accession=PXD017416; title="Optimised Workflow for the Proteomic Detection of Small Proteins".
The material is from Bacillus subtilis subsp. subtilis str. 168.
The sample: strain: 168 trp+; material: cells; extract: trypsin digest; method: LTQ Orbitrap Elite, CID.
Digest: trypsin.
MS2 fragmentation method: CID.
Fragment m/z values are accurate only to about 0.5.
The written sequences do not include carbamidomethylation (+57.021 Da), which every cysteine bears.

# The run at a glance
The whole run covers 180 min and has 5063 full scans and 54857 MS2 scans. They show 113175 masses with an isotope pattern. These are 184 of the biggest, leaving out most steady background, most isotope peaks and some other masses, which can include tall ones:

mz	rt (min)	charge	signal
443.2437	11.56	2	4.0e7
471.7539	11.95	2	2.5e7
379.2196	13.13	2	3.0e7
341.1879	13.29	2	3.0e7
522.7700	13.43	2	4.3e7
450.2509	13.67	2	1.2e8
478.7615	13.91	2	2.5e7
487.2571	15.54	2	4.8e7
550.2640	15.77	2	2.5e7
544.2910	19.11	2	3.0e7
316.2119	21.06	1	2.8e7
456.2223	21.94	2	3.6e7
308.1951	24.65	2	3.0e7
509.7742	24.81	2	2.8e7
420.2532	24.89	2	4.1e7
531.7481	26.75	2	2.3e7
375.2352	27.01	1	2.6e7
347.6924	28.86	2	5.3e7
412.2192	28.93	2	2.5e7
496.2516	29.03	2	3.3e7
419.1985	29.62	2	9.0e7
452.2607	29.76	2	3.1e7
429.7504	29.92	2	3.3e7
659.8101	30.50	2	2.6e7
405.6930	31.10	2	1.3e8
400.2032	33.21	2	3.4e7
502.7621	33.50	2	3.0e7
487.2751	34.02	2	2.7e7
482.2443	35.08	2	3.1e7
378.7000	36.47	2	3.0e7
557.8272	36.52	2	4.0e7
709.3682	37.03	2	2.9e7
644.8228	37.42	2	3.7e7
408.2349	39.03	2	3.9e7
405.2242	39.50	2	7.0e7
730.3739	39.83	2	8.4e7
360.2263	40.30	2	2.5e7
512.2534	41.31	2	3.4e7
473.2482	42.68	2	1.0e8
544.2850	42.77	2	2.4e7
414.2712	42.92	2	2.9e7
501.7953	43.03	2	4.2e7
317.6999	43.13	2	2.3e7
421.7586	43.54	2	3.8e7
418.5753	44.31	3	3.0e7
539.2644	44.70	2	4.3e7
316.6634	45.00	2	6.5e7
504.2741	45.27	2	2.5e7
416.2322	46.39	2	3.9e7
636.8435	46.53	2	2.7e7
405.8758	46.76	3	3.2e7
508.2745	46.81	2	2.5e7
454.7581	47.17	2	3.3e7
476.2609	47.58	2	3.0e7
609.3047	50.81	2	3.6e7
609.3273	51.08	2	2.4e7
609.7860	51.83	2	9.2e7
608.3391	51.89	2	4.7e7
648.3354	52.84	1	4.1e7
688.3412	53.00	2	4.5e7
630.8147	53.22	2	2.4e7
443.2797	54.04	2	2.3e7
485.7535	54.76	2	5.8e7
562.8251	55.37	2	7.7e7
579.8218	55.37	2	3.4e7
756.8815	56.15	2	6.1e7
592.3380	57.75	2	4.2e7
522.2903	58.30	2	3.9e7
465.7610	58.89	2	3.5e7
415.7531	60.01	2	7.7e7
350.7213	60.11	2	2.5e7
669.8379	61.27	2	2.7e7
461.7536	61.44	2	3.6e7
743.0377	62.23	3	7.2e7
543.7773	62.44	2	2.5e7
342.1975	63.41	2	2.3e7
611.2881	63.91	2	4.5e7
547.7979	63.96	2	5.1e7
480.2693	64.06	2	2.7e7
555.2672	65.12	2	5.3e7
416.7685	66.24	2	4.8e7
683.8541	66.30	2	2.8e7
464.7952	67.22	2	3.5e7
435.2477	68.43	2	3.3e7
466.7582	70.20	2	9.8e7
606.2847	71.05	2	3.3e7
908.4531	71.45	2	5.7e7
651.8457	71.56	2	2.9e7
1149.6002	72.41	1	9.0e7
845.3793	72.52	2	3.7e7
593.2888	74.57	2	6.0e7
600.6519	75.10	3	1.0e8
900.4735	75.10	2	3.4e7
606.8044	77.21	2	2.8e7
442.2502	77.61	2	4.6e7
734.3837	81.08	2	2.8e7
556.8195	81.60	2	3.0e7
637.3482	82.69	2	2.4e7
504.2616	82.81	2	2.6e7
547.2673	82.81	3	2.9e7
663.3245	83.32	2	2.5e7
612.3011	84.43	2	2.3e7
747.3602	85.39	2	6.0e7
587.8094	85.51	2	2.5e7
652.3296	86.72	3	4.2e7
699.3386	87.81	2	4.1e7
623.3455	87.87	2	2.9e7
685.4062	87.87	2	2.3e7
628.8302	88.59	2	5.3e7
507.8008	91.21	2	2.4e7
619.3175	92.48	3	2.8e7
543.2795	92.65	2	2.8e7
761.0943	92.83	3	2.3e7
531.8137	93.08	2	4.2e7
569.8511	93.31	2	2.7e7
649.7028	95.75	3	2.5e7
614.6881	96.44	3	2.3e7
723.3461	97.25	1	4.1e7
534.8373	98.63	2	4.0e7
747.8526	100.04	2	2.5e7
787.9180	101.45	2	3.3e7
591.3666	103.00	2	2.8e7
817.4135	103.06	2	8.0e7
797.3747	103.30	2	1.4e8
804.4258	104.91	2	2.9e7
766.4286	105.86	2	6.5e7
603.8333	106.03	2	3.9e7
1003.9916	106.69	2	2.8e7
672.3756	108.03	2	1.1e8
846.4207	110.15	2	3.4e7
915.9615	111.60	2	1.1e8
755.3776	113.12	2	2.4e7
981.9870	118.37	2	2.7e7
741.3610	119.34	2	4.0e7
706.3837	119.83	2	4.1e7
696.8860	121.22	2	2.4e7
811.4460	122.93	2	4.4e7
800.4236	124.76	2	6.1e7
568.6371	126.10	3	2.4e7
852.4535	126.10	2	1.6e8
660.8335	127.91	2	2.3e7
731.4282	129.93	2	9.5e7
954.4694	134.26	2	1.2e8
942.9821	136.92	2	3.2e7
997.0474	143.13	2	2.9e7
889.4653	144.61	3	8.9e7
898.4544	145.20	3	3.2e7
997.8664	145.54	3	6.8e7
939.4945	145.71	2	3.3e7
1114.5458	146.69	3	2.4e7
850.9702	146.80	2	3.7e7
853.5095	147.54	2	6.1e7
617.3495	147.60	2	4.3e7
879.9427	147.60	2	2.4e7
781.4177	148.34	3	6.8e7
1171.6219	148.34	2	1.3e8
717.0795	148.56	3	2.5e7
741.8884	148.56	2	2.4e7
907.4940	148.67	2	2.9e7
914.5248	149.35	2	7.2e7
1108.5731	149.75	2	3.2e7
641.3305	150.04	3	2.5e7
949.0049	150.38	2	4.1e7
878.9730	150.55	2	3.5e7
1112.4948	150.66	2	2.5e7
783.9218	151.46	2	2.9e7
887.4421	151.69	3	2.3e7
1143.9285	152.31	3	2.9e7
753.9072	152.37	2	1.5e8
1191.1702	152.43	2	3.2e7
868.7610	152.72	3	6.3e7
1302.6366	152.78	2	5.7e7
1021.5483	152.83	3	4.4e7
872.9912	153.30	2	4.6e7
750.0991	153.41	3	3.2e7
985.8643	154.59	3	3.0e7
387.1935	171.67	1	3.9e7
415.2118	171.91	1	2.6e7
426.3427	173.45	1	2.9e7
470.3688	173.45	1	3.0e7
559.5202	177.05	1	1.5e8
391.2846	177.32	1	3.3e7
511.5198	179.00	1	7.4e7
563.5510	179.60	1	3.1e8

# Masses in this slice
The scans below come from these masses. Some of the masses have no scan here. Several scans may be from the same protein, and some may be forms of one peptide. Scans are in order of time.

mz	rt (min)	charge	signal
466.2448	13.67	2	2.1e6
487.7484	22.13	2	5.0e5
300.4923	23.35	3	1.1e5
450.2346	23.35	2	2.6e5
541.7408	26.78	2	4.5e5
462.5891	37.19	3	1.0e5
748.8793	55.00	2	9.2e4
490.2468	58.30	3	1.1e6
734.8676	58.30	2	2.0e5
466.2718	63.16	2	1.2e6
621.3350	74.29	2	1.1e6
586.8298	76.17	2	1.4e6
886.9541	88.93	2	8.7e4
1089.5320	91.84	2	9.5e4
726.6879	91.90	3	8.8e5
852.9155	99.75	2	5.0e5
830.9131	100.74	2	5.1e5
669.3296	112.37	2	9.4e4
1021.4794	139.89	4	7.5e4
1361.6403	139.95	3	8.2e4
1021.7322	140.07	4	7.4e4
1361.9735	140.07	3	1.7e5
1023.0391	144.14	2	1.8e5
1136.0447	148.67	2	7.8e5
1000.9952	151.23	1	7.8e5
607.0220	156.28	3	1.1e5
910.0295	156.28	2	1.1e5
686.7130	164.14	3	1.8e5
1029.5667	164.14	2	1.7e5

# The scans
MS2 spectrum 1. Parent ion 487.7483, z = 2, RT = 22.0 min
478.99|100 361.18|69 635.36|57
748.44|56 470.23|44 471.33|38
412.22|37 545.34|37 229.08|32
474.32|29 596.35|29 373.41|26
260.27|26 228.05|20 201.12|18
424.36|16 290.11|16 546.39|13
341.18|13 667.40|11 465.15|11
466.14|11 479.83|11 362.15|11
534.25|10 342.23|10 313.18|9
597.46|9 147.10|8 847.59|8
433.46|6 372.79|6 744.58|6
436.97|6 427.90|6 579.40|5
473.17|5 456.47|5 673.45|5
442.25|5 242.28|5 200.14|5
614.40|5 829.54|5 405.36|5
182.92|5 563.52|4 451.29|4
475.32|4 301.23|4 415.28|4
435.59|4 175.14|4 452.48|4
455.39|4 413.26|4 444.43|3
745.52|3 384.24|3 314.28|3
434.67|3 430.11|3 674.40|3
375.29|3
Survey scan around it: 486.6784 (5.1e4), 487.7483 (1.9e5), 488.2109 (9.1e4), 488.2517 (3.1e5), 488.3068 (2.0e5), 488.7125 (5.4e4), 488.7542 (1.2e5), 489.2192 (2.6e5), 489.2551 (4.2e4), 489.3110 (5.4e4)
Peak assignments: 175.14 (y1) | 290.11 (y2) | 361.18 (y3) | 474.32 (y4) | 545.34 (y5) | 673.45 (y6) | 430.11 (b4) | 614.40 (b6) | 412.22 (b4-H2O) | 596.35 (b6-H2O) | 667.40 (b7-H2O) | 478.99 (precursor-H2O 2+) | 362.15 (y3 isotope) | 475.32 (y4 isotope) | 546.39 (y5 isotope) | 597.46 (b6-H2O isotope)
Putative peptide: ETAQALADR (confidence 75%); or SINDAIADR (confidence 20%)
More than one peptide fits the precursor and some of the fragments.

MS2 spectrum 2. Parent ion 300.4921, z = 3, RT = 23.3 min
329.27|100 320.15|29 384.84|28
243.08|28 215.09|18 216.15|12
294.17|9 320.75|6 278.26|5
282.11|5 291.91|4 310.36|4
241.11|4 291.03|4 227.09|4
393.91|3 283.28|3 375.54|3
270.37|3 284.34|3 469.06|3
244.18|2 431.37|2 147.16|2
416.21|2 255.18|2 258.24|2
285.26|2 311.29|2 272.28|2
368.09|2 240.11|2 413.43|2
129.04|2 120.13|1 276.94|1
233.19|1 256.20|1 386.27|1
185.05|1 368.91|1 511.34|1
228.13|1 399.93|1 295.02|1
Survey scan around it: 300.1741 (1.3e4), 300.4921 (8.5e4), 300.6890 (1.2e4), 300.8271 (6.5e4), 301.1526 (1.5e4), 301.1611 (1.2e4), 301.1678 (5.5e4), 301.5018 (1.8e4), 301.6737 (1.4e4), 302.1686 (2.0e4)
Peak assignments: 431.37 (y3) | 329.27 (y5 2+) | 393.91 (y6 2+) | 243.08 (b2) | 320.15 (y5-H2O 2+) | 384.84 (y6-H2O 2+) | 215.09 (a2)
Putative peptide: IEPEFHK (confidence 95%)

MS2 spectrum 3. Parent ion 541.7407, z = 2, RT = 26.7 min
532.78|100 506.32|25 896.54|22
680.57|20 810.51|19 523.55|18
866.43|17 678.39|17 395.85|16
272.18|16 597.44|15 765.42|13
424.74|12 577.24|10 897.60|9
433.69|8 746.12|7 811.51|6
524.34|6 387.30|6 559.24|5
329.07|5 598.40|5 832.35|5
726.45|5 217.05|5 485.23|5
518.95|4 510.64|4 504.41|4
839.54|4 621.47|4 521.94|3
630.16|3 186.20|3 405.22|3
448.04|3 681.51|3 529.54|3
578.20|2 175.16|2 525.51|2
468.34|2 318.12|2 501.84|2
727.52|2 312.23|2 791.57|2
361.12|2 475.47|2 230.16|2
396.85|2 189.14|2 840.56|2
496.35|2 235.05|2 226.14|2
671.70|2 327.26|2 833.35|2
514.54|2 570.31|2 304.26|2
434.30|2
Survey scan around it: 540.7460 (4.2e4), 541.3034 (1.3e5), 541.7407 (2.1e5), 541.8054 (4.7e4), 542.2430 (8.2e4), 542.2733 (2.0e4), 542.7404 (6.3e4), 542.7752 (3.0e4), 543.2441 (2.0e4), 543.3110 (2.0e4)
Peak assignments: 175.16 (y1) | 506.32 (y4) | 621.47 (y5) | 678.39 (y6) | 765.42 (y7) | 866.43 (y8) | 433.69 (y8 2+) | 217.05 (b2) | 318.12 (b3) | 405.22 (b4) | 577.24 (b6) | 424.74 (y8-H2O 2+) | 387.30 (b4-H2O) | 559.24 (b6-H2O) | 532.78 (precursor-H2O 2+) | 578.20 (b6 isotope)
Putative peptide: TDTSGDPSFR (confidence 99%)

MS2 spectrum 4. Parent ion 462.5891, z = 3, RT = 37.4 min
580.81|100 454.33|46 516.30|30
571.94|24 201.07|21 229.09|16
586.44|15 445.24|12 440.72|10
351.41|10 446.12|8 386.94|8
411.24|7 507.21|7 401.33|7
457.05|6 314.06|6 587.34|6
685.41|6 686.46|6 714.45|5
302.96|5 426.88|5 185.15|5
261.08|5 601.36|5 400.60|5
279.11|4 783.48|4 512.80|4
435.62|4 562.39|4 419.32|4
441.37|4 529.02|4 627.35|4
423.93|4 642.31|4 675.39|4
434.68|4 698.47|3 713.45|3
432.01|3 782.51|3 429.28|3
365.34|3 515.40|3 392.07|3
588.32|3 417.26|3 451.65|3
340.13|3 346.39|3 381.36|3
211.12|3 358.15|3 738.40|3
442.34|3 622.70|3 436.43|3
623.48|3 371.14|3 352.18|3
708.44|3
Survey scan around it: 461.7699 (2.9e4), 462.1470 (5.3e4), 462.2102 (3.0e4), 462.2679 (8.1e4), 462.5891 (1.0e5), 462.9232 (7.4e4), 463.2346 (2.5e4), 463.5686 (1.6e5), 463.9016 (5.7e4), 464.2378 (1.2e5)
Peak assignments: 586.44 (y5) | 685.41 (y6) | 440.72 (y8 2+) | 507.21 (b5) | 351.41 (b7 2+) | 571.94 (b11 2+) | 229.09 (a3 or y4 2+) | 587.34 (y5 isotope)
Putative peptide: AANHIPPVENVPK (confidence 98%)

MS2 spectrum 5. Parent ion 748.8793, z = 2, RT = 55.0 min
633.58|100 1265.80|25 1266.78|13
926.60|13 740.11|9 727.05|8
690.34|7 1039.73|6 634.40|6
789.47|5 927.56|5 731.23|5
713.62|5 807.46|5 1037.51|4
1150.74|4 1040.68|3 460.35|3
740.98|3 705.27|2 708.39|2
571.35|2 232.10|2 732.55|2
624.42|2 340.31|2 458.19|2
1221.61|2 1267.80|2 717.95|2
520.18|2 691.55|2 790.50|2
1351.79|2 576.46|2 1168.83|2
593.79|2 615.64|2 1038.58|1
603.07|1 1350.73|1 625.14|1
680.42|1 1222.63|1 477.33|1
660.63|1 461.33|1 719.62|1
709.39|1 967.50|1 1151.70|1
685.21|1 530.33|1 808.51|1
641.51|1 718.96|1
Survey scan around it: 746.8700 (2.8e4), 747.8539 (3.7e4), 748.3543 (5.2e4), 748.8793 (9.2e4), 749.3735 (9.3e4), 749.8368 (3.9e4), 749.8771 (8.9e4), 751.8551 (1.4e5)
Peak assignments: 460.35 (y4) | 926.60 (y8) | 1039.73 (y9) | 1265.80 (y11) | 633.58 (y11 2+) | 713.62 (y12 2+) | 232.10 (b2) | 708.39 (b6) | 807.46 (b7) | 1037.51 (b9) | 1350.73 (b12) | 624.42 (y11-H2O 2+) | 740.11 (precursor-H2O 2+) | 461.33 (y4 isotope) | 709.39 (b6 isotope) | 808.51 (b7 isotope) | 927.56 (y8 isotope) | 1038.58 (b9 isotope) | 1040.68 (y9 isotope) | 1266.78 (y11 isotope)
Putative peptide: ACPELHVTEIAEK (confidence 90%)

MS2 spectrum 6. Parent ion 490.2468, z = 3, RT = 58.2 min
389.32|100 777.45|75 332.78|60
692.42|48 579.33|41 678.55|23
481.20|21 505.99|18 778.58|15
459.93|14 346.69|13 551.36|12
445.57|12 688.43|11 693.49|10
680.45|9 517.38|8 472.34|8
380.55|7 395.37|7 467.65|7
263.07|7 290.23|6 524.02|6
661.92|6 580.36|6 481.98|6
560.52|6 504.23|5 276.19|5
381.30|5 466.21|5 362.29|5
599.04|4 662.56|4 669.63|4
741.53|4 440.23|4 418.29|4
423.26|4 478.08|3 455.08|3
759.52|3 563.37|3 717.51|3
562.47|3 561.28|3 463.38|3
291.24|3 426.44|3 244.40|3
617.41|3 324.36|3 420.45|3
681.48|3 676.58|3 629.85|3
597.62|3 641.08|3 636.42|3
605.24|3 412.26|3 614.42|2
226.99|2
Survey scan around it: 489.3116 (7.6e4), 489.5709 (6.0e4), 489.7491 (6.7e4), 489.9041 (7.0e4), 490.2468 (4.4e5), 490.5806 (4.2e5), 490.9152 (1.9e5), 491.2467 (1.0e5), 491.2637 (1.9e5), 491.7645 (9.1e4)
Peak assignments: 423.26 (y3) | 551.36 (y4) | 680.45 (y5) | 777.45 (y6) | 389.32 (y6 2+) | 445.57 (y7 2+) | 629.85 (y10 2+) | 678.55 (y11 2+) | 579.33 (b5) | 692.42 (b6) | 346.69 (b6 2+) | 459.93 (b8 2+) | 661.92 (b11 2+) | 580.36 (b5 isotope) | 681.48 (y5 isotope) | 693.49 (b6 isotope) | 778.58 (y6 isotope)
Putative peptide: IPHACLPEQFEK (confidence 99%)

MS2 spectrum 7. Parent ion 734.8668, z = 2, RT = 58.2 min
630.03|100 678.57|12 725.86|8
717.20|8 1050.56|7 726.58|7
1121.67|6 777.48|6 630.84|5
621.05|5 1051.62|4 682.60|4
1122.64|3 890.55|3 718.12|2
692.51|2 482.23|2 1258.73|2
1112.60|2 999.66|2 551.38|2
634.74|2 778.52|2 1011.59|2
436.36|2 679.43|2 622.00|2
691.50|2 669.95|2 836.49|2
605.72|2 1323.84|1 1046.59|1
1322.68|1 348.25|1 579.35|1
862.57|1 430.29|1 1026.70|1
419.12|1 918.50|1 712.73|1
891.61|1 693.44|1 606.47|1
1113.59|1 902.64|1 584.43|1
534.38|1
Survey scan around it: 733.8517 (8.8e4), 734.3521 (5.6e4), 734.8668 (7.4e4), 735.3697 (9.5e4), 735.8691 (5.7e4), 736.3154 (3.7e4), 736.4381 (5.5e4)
The same neutral mass as scan 6, in a different charge state and at about the same time. Recurring here: that scan's b6, y6, y10 2+ and y11 2+.
Peak assignments: 777.48 (y6) | 1050.56 (y8) | 1121.67 (y9) | 1258.73 (y10) | 630.03 (y10 2+) | 678.57 (y11 2+) | 692.51 (b6) | 918.50 (b8) | 1046.59 (b9) | 1322.68 (b11) | 621.05 (y10-H2O 2+) | 725.86 (precursor-H2O 2+) | 693.44 (b6 isotope) | 778.52 (y6 isotope) | 1051.62 (y8 isotope) | 1122.64 (y9 isotope)
Putative peptide: IPHACLPEQFEK (confidence 99%)

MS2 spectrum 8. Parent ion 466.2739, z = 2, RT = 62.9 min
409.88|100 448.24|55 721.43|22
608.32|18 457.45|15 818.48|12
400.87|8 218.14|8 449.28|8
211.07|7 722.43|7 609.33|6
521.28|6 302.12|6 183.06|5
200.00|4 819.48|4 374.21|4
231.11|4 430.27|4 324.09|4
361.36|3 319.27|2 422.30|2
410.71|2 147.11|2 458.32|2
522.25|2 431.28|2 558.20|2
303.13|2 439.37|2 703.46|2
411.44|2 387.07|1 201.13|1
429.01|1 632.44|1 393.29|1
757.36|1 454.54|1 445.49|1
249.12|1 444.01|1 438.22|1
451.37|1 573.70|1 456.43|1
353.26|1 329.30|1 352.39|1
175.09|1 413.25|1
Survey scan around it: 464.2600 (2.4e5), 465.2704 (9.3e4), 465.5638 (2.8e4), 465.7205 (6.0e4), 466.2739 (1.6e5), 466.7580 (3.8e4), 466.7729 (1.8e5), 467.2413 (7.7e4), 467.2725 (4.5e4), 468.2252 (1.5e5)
Peak assignments: 374.21 (y3) | 521.28 (y4) | 608.32 (y5) | 721.43 (y6) | 361.36 (y6 2+) | 818.48 (y7) | 409.88 (y7 2+) | 211.07 (b2) | 324.09 (b3) | 183.06 (a2) | 457.45 (precursor-H2O 2+) | 522.25 (y4 isotope) | 609.33 (y5 isotope) | 722.43 (y6 isotope) | 819.48 (y7 isotope)
Putative peptide: IPLSFAQR (confidence 99%)

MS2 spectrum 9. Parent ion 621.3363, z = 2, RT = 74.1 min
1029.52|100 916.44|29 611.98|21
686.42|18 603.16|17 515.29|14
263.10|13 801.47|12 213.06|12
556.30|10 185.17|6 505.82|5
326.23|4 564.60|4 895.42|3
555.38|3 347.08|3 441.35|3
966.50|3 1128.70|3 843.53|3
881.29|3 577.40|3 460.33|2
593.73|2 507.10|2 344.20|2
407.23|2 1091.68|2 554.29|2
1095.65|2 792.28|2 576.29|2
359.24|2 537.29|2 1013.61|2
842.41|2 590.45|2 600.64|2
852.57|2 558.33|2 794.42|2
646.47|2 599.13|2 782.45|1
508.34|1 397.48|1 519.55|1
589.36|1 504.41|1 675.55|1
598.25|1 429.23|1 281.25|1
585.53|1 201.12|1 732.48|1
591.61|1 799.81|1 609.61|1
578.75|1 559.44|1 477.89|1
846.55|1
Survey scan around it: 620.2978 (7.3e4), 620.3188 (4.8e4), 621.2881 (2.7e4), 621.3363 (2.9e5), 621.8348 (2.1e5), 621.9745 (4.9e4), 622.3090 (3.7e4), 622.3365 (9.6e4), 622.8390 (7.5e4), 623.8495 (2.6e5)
Peak assignments: 347.08 (y3) | 460.33 (y4) | 686.42 (y6) | 801.47 (y7) | 916.44 (y8) | 1029.52 (y9) | 515.29 (y9 2+) | 1128.70 (y10) | 213.06 (b2) | 326.23 (b3) | 441.35 (b4) | 556.30 (b5) | 895.42 (b8) | 966.50 (b9) | 185.17 (a2)
Putative peptide: IVLDDPELAEK (confidence 99%)

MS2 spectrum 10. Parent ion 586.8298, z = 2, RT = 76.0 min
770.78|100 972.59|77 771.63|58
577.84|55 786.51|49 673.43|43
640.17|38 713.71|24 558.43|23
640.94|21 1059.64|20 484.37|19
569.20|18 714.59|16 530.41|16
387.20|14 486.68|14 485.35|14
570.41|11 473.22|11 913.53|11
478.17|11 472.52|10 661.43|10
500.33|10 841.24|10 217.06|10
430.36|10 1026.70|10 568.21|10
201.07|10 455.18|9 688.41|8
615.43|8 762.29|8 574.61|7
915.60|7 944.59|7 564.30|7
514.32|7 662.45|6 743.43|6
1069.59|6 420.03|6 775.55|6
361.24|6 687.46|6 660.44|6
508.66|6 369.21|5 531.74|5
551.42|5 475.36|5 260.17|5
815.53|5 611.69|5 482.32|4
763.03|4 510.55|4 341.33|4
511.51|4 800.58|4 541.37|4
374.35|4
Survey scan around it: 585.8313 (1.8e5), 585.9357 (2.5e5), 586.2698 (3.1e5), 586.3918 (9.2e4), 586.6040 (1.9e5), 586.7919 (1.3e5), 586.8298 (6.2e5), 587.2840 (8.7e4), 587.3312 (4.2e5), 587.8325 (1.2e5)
Peak assignments: 260.17 (y2) | 430.36 (y4) | 558.43 (y5) | 673.43 (y6) | 786.51 (y7) | 915.60 (y8) | 972.59 (y9) | 1059.64 (y10) | 530.41 (y10 2+) | 201.07 (b2) | 387.20 (b4) | 500.33 (b5) | 615.43 (b6) | 743.43 (b7) | 913.53 (b9) | 1026.70 (b10) | 541.37 (y5-NH3) | 369.21 (b4-H2O) | 482.32 (b5-H2O) | 577.84 (precursor-H2O 2+)
Putative peptide: LSGELDQGLLK (confidence 99%)

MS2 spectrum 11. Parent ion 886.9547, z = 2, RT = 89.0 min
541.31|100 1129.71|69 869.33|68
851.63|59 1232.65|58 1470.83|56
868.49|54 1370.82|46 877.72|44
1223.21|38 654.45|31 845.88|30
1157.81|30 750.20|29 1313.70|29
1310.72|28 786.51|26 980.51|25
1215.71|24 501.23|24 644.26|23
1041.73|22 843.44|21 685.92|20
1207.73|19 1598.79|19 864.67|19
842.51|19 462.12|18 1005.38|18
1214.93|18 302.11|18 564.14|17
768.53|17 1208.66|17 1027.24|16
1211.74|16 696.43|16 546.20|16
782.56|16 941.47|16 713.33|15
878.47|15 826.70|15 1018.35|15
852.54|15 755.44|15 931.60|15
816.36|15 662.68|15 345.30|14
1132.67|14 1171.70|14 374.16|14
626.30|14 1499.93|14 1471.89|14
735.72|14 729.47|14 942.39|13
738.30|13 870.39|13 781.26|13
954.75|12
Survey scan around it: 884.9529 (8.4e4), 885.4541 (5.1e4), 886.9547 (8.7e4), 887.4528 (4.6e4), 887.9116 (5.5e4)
Peak assignments: 345.30 (y3) | 541.31 (y5) | 654.45 (y6) | 768.53 (y7) | 931.60 (y8) | 1129.71 (y10) | 1313.70 (y12) | 1370.82 (y13) | 685.92 (y13 2+) | 644.26 (b6) | 842.51 (b8) | 1005.38 (b9) | 1232.65 (b11) | 1598.79 (b15) | 626.30 (b6-H2O) | 713.33 (a7) | 1499.93 (y14 or b14) | 877.72 (precursor-H2O 2+)
Putative peptide: CLEGPSPTYNIPVAVR (confidence 99%)

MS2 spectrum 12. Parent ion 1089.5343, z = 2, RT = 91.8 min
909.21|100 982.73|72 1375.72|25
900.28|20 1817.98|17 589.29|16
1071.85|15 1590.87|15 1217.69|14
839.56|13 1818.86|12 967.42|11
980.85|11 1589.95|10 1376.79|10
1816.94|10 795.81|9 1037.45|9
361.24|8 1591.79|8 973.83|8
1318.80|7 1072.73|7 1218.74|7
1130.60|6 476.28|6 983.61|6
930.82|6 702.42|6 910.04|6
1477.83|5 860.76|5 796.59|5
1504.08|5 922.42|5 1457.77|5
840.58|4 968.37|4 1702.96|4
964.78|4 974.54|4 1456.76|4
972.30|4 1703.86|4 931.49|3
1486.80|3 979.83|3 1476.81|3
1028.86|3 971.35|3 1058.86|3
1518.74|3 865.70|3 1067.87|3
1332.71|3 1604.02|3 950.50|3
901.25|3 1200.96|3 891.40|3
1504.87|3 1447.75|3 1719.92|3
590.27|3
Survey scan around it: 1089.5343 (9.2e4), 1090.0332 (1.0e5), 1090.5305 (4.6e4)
Peak assignments: 361.24 (y3) | 476.28 (y4) | 589.29 (y5) | 702.42 (y6) | 839.56 (y7) | 967.42 (y8) | 1130.60 (y9) | 1217.69 (y10) | 1318.80 (y11) | 1375.72 (y12) | 1590.87 (y14) | 1719.92 (y15) | 1816.94 (y16) | 909.21 (y16 2+) | 982.73 (y17 2+) | 1476.81 (b13) | 1589.95 (b14) | 1702.96 (b15) | 1817.98 (b16) | 950.50 (y8-NH3) | 1486.80 (y13-NH3) | 795.81 (y14 2+ or b14 2+) | 590.27 (y5 isotope) | 840.58 (y7 isotope) | 968.37 (y8 isotope) | 1218.74 (y10 isotope) | 1376.79 (y12 isotope) | 1591.79 (y14 isotope) | 1703.86 (b15 isotope) | 1818.86 (b16 isotope)
Putative peptide: TIFPESQGTSYQHILDADR (confidence 90%)

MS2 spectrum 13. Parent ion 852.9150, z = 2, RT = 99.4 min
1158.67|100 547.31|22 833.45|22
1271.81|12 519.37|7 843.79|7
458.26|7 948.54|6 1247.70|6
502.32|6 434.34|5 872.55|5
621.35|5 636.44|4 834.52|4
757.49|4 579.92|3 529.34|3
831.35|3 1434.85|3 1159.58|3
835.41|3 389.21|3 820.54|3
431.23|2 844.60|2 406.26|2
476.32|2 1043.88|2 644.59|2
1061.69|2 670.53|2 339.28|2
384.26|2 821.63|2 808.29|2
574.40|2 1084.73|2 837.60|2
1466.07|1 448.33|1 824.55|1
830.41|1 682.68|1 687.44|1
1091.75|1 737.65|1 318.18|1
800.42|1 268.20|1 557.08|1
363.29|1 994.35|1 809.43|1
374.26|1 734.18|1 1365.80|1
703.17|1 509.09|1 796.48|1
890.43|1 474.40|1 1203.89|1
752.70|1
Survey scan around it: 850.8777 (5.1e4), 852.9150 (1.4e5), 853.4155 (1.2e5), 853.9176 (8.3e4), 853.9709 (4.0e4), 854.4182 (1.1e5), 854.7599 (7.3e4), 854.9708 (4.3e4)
Peak assignments: 458.26 (y4) | 621.35 (y5) | 833.45 (y7) | 948.54 (y8) | 1061.69 (y9) | 1158.67 (y10) | 579.92 (y10 2+) | 1271.81 (y11) | 636.44 (y11 2+) | 1434.85 (y12) | 434.34 (b5) | 547.31 (b6) | 644.59 (b7) | 757.49 (b8) | 872.55 (b9) | 1247.70 (b12) | 529.34 (b6-H2O) | 406.26 (a5) | 519.37 (a6) | 834.52 (y7 isotope) | 1159.58 (y10 isotope)
Putative peptide: AGAAYLPLDPDYPADR (confidence 99%)

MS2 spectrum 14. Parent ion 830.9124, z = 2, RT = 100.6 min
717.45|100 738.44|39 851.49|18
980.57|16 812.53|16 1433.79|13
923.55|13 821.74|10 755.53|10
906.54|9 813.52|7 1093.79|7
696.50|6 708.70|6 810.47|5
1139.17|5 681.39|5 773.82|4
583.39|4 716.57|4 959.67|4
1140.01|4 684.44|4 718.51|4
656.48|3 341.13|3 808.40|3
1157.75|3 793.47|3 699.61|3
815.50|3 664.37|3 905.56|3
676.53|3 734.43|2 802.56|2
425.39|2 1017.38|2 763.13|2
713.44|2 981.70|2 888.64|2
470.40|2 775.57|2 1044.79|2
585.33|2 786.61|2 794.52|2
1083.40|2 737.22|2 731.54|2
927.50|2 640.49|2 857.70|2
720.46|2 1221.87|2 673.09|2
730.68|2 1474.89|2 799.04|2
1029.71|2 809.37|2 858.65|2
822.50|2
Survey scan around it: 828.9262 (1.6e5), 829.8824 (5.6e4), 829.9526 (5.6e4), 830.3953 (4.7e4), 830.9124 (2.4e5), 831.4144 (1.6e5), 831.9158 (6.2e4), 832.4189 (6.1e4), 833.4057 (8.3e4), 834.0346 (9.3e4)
Peak assignments: 425.39 (y3) | 738.44 (y6) | 851.49 (y7) | 980.57 (y8) | 1433.79 (y12) | 717.45 (y12 2+) | 681.39 (b6) | 810.47 (b7) | 923.55 (b8) | 664.37 (b6-NH3) | 793.47 (b7-NH3) | 905.56 (b8-H2O) | 906.54 (b8-NH3) | 821.74 (precursor-H2O 2+) | 794.52 (b7-NH3 isotope) | 981.70 (y8 isotope)
Putative peptide: NLPDQLELPTDYSR (confidence 99%)

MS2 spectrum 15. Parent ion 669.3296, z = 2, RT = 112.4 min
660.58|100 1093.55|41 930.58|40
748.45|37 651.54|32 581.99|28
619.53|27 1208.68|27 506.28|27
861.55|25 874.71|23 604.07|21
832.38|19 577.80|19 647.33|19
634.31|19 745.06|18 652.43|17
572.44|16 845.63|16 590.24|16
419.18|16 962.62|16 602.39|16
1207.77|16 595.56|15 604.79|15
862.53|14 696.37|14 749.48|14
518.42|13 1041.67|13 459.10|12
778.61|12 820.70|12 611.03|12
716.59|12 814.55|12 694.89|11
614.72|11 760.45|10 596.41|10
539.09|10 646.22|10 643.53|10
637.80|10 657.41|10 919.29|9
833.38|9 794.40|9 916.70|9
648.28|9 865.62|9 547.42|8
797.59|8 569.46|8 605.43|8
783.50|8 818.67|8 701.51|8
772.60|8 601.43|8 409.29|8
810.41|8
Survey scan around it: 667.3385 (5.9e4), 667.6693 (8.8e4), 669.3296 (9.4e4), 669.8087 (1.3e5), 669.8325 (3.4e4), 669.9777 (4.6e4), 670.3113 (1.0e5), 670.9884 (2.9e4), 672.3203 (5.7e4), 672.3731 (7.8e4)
Peak assignments: 419.18 (y3) | 506.28 (y4) | 619.53 (y5) | 748.45 (y6) | 861.55 (y7) | 962.62 (y8) | 590.24 (b5) | 832.38 (b7) | 601.43 (y5-H2O) | 602.39 (y5-NH3) | 572.44 (b5-H2O) | 701.51 (b6-H2O) | 814.55 (b7-H2O) | 660.58 (precursor-H2O 2+) | 749.48 (y6 isotope) | 833.38 (b7 isotope) | 862.53 (y7 isotope)
Putative peptide: FDLTLEISEDR (confidence 90%)

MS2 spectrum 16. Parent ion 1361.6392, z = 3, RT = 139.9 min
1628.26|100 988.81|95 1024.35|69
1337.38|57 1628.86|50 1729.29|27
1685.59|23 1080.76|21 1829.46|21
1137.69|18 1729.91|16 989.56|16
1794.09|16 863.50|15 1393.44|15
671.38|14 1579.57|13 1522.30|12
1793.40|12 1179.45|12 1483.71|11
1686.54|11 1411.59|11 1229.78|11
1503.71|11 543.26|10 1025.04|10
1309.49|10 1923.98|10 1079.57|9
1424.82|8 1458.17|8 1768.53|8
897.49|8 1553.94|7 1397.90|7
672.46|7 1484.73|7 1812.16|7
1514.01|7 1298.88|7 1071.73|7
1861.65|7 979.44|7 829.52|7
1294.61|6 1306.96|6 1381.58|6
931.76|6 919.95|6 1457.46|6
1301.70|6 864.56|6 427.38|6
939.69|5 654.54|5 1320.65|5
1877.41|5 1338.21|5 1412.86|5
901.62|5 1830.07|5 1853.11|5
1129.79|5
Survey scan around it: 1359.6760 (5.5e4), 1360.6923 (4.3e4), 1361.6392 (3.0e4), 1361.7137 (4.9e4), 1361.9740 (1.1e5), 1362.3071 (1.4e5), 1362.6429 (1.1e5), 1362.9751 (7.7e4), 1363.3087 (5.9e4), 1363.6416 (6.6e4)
Peak assignments: 863.50 (y7) | 1079.57 (y9) | 1309.49 (y11) | 1483.71 (y13) | 988.81 (y17 2+) | 1024.35 (y18 2+) | 1080.76 (y19 2+) | 1393.44 (y25 2+) | 1457.46 (y26 2+) | 1579.57 (y28 2+) | 1628.26 (y29 2+) | 1685.59 (y30 2+) | 1729.29 (y31 2+) | 1793.40 (y32 2+) | 427.38 (b4) | 829.52 (b8) | 1411.59 (b13) | 1923.98 (b18) | 1071.73 (y19-H2O 2+) | 864.56 (y7 isotope) | 1484.73 (y13 isotope)
Putative peptide: LLEAAESDPDEQIGNLDILAPEEHSSMVTDWQSVSEK (confidence 90%)

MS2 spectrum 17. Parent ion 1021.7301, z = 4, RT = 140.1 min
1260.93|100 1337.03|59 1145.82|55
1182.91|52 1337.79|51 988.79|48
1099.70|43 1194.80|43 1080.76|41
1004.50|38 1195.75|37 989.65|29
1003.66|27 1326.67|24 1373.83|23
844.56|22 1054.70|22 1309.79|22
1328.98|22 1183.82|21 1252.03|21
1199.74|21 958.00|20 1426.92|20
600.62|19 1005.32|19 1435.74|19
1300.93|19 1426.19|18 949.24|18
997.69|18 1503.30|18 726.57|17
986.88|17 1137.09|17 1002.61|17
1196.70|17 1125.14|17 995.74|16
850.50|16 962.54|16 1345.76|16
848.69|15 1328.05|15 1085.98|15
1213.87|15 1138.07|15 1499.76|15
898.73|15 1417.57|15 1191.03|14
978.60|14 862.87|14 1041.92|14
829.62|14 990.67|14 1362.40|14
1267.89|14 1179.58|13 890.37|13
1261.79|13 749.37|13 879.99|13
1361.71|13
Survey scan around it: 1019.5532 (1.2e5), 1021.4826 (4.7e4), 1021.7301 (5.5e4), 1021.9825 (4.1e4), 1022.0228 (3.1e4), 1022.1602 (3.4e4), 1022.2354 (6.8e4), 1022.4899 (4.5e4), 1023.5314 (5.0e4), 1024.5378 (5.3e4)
Peak assignments: 978.60 (y8) | 1309.79 (y11) | 988.79 (y17 2+) | 1080.76 (y19 2+) | 1137.09 (y20 2+) | 1194.80 (y21 2+) | 1337.03 (y24 2+) | 962.54 (b18 2+) | 1054.70 (b20 2+) | 1300.93 (b24 2+)
Putative peptide: LLEAAESDPDEQIGNLDILAPEEHSSMVTDWQSVSEK with an M+1 precursor (confidence 30%); or LLEAAESDPDEQIGN[Deamidated]LDILAPEEHSSMVTDWQSVSEK (confidence 15%); or LLEAAESDPDEQIGNLDILAPEEHSSMVTDWQ[Deamidated]SVSEK (confidence 15%)

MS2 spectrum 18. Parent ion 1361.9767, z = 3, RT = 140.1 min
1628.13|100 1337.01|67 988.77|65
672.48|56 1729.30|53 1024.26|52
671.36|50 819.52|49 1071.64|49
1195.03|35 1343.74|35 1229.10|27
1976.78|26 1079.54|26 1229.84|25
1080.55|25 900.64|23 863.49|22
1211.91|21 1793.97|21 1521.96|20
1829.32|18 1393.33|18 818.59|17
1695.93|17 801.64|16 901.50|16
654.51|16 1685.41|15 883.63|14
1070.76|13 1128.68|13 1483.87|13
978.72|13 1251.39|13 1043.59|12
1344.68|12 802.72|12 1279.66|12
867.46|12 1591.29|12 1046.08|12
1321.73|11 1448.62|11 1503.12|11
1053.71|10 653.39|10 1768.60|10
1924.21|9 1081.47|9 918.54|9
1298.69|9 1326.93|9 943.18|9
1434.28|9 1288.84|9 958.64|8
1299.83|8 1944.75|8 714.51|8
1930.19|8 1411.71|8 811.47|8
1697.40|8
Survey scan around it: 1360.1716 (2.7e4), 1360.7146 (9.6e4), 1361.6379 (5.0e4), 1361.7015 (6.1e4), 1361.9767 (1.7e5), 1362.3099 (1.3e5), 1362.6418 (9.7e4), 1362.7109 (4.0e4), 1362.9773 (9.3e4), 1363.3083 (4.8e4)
Against scan 16, the neutral mass is about 1.01 Da heavier. Shared peaks include that scan's b13, y7, y9, y13, y17 2+, y18 2+, y29 2+ and y31 2+.
Peak assignments: 863.49 (y7) | 1079.54 (y9) | 1483.87 (y13) | 988.77 (y17 2+) | 1024.26 (y18 2+) | 1195.03 (y21 2+) | 1251.39 (y22 2+) | 1337.01 (y24 2+) | 1053.71 (y28 3+) | 1628.13 (y29 2+) | 1729.30 (y31 2+) | 1793.97 (y32 2+) | 1829.32 (y33 2+) | 714.51 (b7) | 1298.69 (b12) | 1411.71 (b13) | 1503.12 (b28 2+) | 1768.60 (b32 2+) | 1071.64 (y19-H2O 2+) | 1046.08 (b20-H2O 2+) | 1299.83 (b12 isotope)
Putative peptide: LLEAAESDPDEQIGN[Deamidated]LDILAPEEHSSMVTDWQSVSEK (confidence 80%); or LLEAAESDPDEQIGNLDILAPEEHSSMVTDWQSVSEK with an M+1 precursor (confidence 5%)
Either deamidation, or the instrument picked a heavier isotope.

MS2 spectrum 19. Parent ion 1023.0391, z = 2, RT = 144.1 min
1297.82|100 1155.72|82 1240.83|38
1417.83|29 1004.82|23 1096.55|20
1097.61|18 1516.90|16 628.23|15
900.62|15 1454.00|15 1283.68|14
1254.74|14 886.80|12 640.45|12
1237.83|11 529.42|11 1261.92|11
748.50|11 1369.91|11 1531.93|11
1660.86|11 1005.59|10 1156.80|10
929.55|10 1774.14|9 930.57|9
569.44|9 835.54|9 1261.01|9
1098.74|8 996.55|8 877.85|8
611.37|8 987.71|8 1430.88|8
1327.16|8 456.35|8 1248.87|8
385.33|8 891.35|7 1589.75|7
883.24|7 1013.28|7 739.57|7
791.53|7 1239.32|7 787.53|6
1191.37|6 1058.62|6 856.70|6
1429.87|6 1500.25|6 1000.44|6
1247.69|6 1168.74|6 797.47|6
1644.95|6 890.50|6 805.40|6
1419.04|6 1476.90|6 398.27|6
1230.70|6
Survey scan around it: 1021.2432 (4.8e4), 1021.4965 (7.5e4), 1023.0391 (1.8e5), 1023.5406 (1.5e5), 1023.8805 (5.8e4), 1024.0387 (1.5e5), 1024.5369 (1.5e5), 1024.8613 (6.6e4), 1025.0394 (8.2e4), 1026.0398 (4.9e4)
Peak assignments: 385.33 (y3) | 456.35 (y4) | 569.44 (y5) | 640.45 (y6) | 739.57 (y7) | 886.80 (y8) | 1240.83 (y11) | 1297.82 (y12) | 1454.00 (y14) | 835.54 (y16 2+) | 748.50 (b7) | 805.40 (b8) | 1476.90 (b14) | 1589.75 (b15) | 1660.86 (b16) | 1774.14 (b17) | 883.24 (y17-H2O 2+) | 787.53 (b8-H2O)
Putative peptide: MMISEGVGPEQFVALALPR (confidence 90%)

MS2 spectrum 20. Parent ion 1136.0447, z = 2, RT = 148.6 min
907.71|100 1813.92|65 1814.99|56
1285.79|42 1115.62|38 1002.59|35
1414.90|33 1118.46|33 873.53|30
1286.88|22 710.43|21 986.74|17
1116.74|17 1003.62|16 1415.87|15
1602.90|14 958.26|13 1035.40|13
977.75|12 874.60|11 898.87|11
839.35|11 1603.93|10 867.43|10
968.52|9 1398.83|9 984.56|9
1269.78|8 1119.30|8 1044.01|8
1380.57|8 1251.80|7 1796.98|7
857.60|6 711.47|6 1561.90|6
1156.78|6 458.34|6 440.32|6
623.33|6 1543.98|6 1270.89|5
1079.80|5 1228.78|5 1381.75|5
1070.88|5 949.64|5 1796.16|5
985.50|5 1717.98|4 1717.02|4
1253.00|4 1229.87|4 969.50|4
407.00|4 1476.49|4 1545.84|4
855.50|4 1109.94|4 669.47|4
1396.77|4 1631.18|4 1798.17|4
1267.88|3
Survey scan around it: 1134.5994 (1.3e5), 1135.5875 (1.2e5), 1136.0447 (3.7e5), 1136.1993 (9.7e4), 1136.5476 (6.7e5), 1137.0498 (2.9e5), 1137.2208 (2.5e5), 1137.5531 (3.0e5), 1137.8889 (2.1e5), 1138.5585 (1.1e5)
Peak assignments: 623.33 (y5) | 710.43 (y6) | 873.53 (y7) | 1002.59 (y8) | 1115.62 (y9) | 1228.78 (y10) | 1285.79 (y11) | 1414.90 (y12) | 1545.84 (y13) | 1602.90 (y14) | 1717.02 (y15) | 1813.92 (y16) | 907.71 (y16 2+) | 958.26 (y17 2+) | 986.74 (y18 2+) | 1044.01 (y19 2+) | 1079.80 (y20 2+) | 458.34 (b5) | 669.47 (b7) | 857.60 (b9) | 1156.78 (b12) | 1269.78 (b13) | 1398.83 (b14) | 1561.90 (b15) | 855.50 (y7-H2O) | 984.56 (y8-H2O) | 1267.88 (y11-H2O) | 1396.77 (y12-H2O) | 1796.98 (y16-NH3) | 977.75 (y18-H2O 2+) | 440.32 (b5-H2O) | 839.35 (b9-H2O) | 968.52 (b10-H2O) | 1251.80 (b13-H2O) | 711.47 (y6 isotope) | 874.60 (y7 isotope) | 1003.62 (y8 isotope) | 1116.74 (y9 isotope) | 1229.87 (y10 isotope) | 1270.89 (b13 isotope) | 1286.88 (y11 isotope) | 1415.87 (y12 isotope) | 1603.93 (y14 isotope) | 1717.98 (y15 isotope) | 1798.17 (y16-NH3 isotope) | 1814.99 (y16 isotope)
Putative peptide: LADGTPNGMEGLLEYSTDLFK (confidence 99%)

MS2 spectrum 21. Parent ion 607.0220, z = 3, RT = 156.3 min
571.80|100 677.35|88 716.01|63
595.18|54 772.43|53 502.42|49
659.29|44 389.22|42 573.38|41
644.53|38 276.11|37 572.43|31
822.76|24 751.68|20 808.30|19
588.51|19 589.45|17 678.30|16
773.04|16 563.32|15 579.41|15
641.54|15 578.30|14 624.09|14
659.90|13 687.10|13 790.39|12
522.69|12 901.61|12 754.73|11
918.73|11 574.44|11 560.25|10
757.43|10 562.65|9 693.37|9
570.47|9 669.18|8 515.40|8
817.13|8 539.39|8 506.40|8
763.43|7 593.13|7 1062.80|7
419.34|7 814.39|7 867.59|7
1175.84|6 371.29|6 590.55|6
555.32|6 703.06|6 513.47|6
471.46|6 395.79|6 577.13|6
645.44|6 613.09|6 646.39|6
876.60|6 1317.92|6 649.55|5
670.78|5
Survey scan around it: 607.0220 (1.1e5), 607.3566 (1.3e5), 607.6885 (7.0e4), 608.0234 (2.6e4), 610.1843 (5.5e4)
Peak assignments: 276.11 (y2) | 389.22 (y3) | 502.42 (y4) | 573.38 (y5) | 644.53 (y6) | 757.43 (y7) | 901.61 (y9) | 515.40 (y10 2+) | 571.80 (y11 2+) | 687.10 (y13 2+) | 817.13 (y15 2+) | 578.30 (b5) | 677.35 (b6) | 790.39 (b7) | 1175.84 (b11) | 588.51 (b11 2+) | 624.09 (b12 2+) | 1317.92 (b13) | 659.29 (b13 2+) | 716.01 (b14 2+) | 371.29 (y3-H2O) | 555.32 (y5-H2O) | 506.40 (y10-H2O 2+) | 751.68 (y14-H2O 2+) | 560.25 (b5-H2O) | 522.69 (b10-H2O 2+) | 579.41 (b11-H2O 2+) | 763.43 (b15-H2O 2+) | 419.34 (a4) | 563.32 (y11-NH3 2+ or y11-H2O 2+) | 772.43 (b15 2+ or b7-H2O) | 574.44 (y5 isotope) | 645.44 (y6 isotope) | 678.30 (b6 isotope)
Putative peptide: VSLFMVLQSGLAALLTR (confidence 99%)

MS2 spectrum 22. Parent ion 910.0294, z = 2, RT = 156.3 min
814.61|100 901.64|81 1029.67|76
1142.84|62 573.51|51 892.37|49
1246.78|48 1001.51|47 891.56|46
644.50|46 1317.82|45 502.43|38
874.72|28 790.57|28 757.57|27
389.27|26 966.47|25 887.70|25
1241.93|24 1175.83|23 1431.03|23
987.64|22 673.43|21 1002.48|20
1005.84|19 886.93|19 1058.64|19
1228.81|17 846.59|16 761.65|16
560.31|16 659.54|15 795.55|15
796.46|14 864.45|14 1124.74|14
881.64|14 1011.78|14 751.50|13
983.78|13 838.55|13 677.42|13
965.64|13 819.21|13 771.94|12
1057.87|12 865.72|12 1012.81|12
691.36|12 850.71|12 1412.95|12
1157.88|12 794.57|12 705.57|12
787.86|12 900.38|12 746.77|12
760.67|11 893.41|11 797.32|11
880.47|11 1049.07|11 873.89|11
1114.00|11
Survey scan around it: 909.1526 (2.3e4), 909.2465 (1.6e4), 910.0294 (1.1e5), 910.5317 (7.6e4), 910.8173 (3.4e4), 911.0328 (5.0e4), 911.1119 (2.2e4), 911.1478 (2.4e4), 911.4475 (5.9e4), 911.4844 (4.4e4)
Same neutral mass as scan 21, in a different charge state and at about the same time. Shared peaks include that scan's b11, b13, y3, y4, y5, y6, y7 and y9.
Peak assignments: 389.27 (y3) | 502.43 (y4) | 573.51 (y5) | 644.50 (y6) | 757.57 (y7) | 814.61 (y8) | 901.64 (y9) | 1029.67 (y10) | 1142.84 (y11) | 1241.93 (y12) | 760.67 (y14 2+) | 677.42 (b6) | 790.57 (b7) | 1175.83 (b11) | 1246.78 (b12) | 1317.82 (b13) | 1431.03 (b14) | 1124.74 (y11-H2O) | 560.31 (b5-H2O) | 659.54 (b6-H2O) | 987.64 (b9-H2O) | 1228.81 (b12-H2O) | 1412.95 (b14-H2O)
Putative peptide: VSLFMVLQSGLAALLTR (confidence 99%)

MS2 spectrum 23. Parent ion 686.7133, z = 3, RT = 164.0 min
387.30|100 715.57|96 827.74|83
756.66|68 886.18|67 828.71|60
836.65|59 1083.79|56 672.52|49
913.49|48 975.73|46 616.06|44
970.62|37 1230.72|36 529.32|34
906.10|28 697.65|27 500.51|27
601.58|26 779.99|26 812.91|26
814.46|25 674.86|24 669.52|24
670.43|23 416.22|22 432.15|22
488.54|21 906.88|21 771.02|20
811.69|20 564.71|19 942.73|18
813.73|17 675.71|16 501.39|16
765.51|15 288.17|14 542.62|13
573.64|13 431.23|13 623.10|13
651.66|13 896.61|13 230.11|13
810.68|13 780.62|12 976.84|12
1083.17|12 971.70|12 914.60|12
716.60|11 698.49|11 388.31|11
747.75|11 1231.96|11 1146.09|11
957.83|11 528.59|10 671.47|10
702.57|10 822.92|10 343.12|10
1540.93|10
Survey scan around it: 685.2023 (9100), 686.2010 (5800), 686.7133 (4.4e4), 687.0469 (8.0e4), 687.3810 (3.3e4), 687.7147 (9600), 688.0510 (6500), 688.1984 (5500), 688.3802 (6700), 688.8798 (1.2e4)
Peak assignments: 387.30 (y3) | 500.51 (y4) | 601.58 (y5) | 715.57 (y6) | 975.73 (y8) | 488.54 (y8 2+) | 573.64 (y10 2+) | 623.10 (y11 2+) | 765.51 (y14 2+) | 230.11 (b2) | 416.22 (b4) | 529.32 (b5) | 814.46 (b8) | 913.49 (b9) | 970.62 (b10) | 1083.79 (b11) | 542.62 (b11 2+) | 1230.72 (b12) | 616.06 (b12 2+) | 672.52 (b13 2+) | 779.99 (b15 2+) | 836.65 (b16 2+) | 886.18 (b17 2+) | 942.73 (b18 2+) | 697.65 (y6-H2O) | 810.68 (y7-H2O) | 811.69 (y7-NH3) | 564.71 (y10-H2O 2+) | 756.66 (y14-H2O 2+) | 906.10 (y17-H2O 2+) | 1540.93 (b15-H2O) | 771.02 (b15-H2O 2+) | 827.74 (b16-H2O 2+) | 698.49 (y6-H2O isotope) | 716.60 (y6 isotope) | 914.60 (b9 isotope) | 971.70 (b10 isotope) | 976.84 (y8 isotope)
Putative peptide: NDDALGDLVGLFINTLVLR (confidence 99%)

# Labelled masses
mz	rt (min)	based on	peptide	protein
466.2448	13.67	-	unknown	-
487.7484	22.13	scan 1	ETAQALADR (uncertain)	dhbF, if the peptide is right
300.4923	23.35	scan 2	IEPEFHK	dhbF
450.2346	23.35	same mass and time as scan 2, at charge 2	IEPEFHK	dhbF
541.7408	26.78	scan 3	TDTSGDPSFR	dhbF
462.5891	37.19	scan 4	AANHIPPVENVPK	dhbF
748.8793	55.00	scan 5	ACPELHVTEIAEK	dhbF
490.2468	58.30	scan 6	IPHACLPEQFEK	dhbF
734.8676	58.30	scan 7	IPHACLPEQFEK	dhbF
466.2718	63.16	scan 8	IPLSFAQR	dhbF
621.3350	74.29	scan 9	IVLDDPELAEK	dhbF
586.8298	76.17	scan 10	LSGELDQGLLK	dhbF
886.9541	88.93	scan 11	CLEGPSPTYNIPVAVR	dhbF
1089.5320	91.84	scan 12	TIFPESQGTSYQHILDADR	dhbF
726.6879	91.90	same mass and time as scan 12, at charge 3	TIFPESQGTSYQHILDADR	dhbF
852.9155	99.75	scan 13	AGAAYLPLDPDYPADR	dhbF
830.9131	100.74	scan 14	NLPDQLELPTDYSR	dhbF
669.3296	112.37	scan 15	FDLTLEISEDR	dhbF
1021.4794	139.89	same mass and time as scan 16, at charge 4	LLEAAESDPDEQIGNLDILAPEEHSSMVTDWQSVSEK	dhbF
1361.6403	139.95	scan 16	LLEAAESDPDEQIGNLDILAPEEHSSMVTDWQSVSEK	dhbF
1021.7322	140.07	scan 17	LLEAAESDPDEQIGNLDILAPEEHSSMVTDWQSVSEK with an M+1 precursor (only a guess)	dhbF, if the peptide is right
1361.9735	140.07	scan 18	LLEAAESDPDEQIGN[Deamidated]LDILAPEEHSSMVTDWQSVSEK (uncertain)	dhbF
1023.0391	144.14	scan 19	MMISEGVGPEQFVALALPR	dhbF
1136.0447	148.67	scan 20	LADGTPNGMEGLLEYSTDLFK	dhbF
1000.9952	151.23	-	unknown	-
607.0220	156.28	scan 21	VSLFMVLQSGLAALLTR	dhbF
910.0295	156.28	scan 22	VSLFMVLQSGLAALLTR	dhbF
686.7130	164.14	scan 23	NDDALGDLVGLFINTLVLR	dhbF
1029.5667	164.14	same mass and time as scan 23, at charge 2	NDDALGDLVGLFINTLVLR	dhbF

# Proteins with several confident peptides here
- Scans 2, 3, 4, 5, 6, 7, 8, 9, 10, 11, 12, 13, 14, 15, 16, 18, 19, 20, 21, 22 and 23: 18 peptides of Dimodular nonribosomal peptide synthase (dhbF, P45745). These scans cover residues 1051-1058, 1065-1091, 1106-1137, 1250-1263, 1278-1284, 1295-1311, 1328-1356, 1429-1460, 1474-1522, 1555-1573, 1587-1602 and 1621-1644 of its 2378 residues. Scans 1 and 17 may belong here too.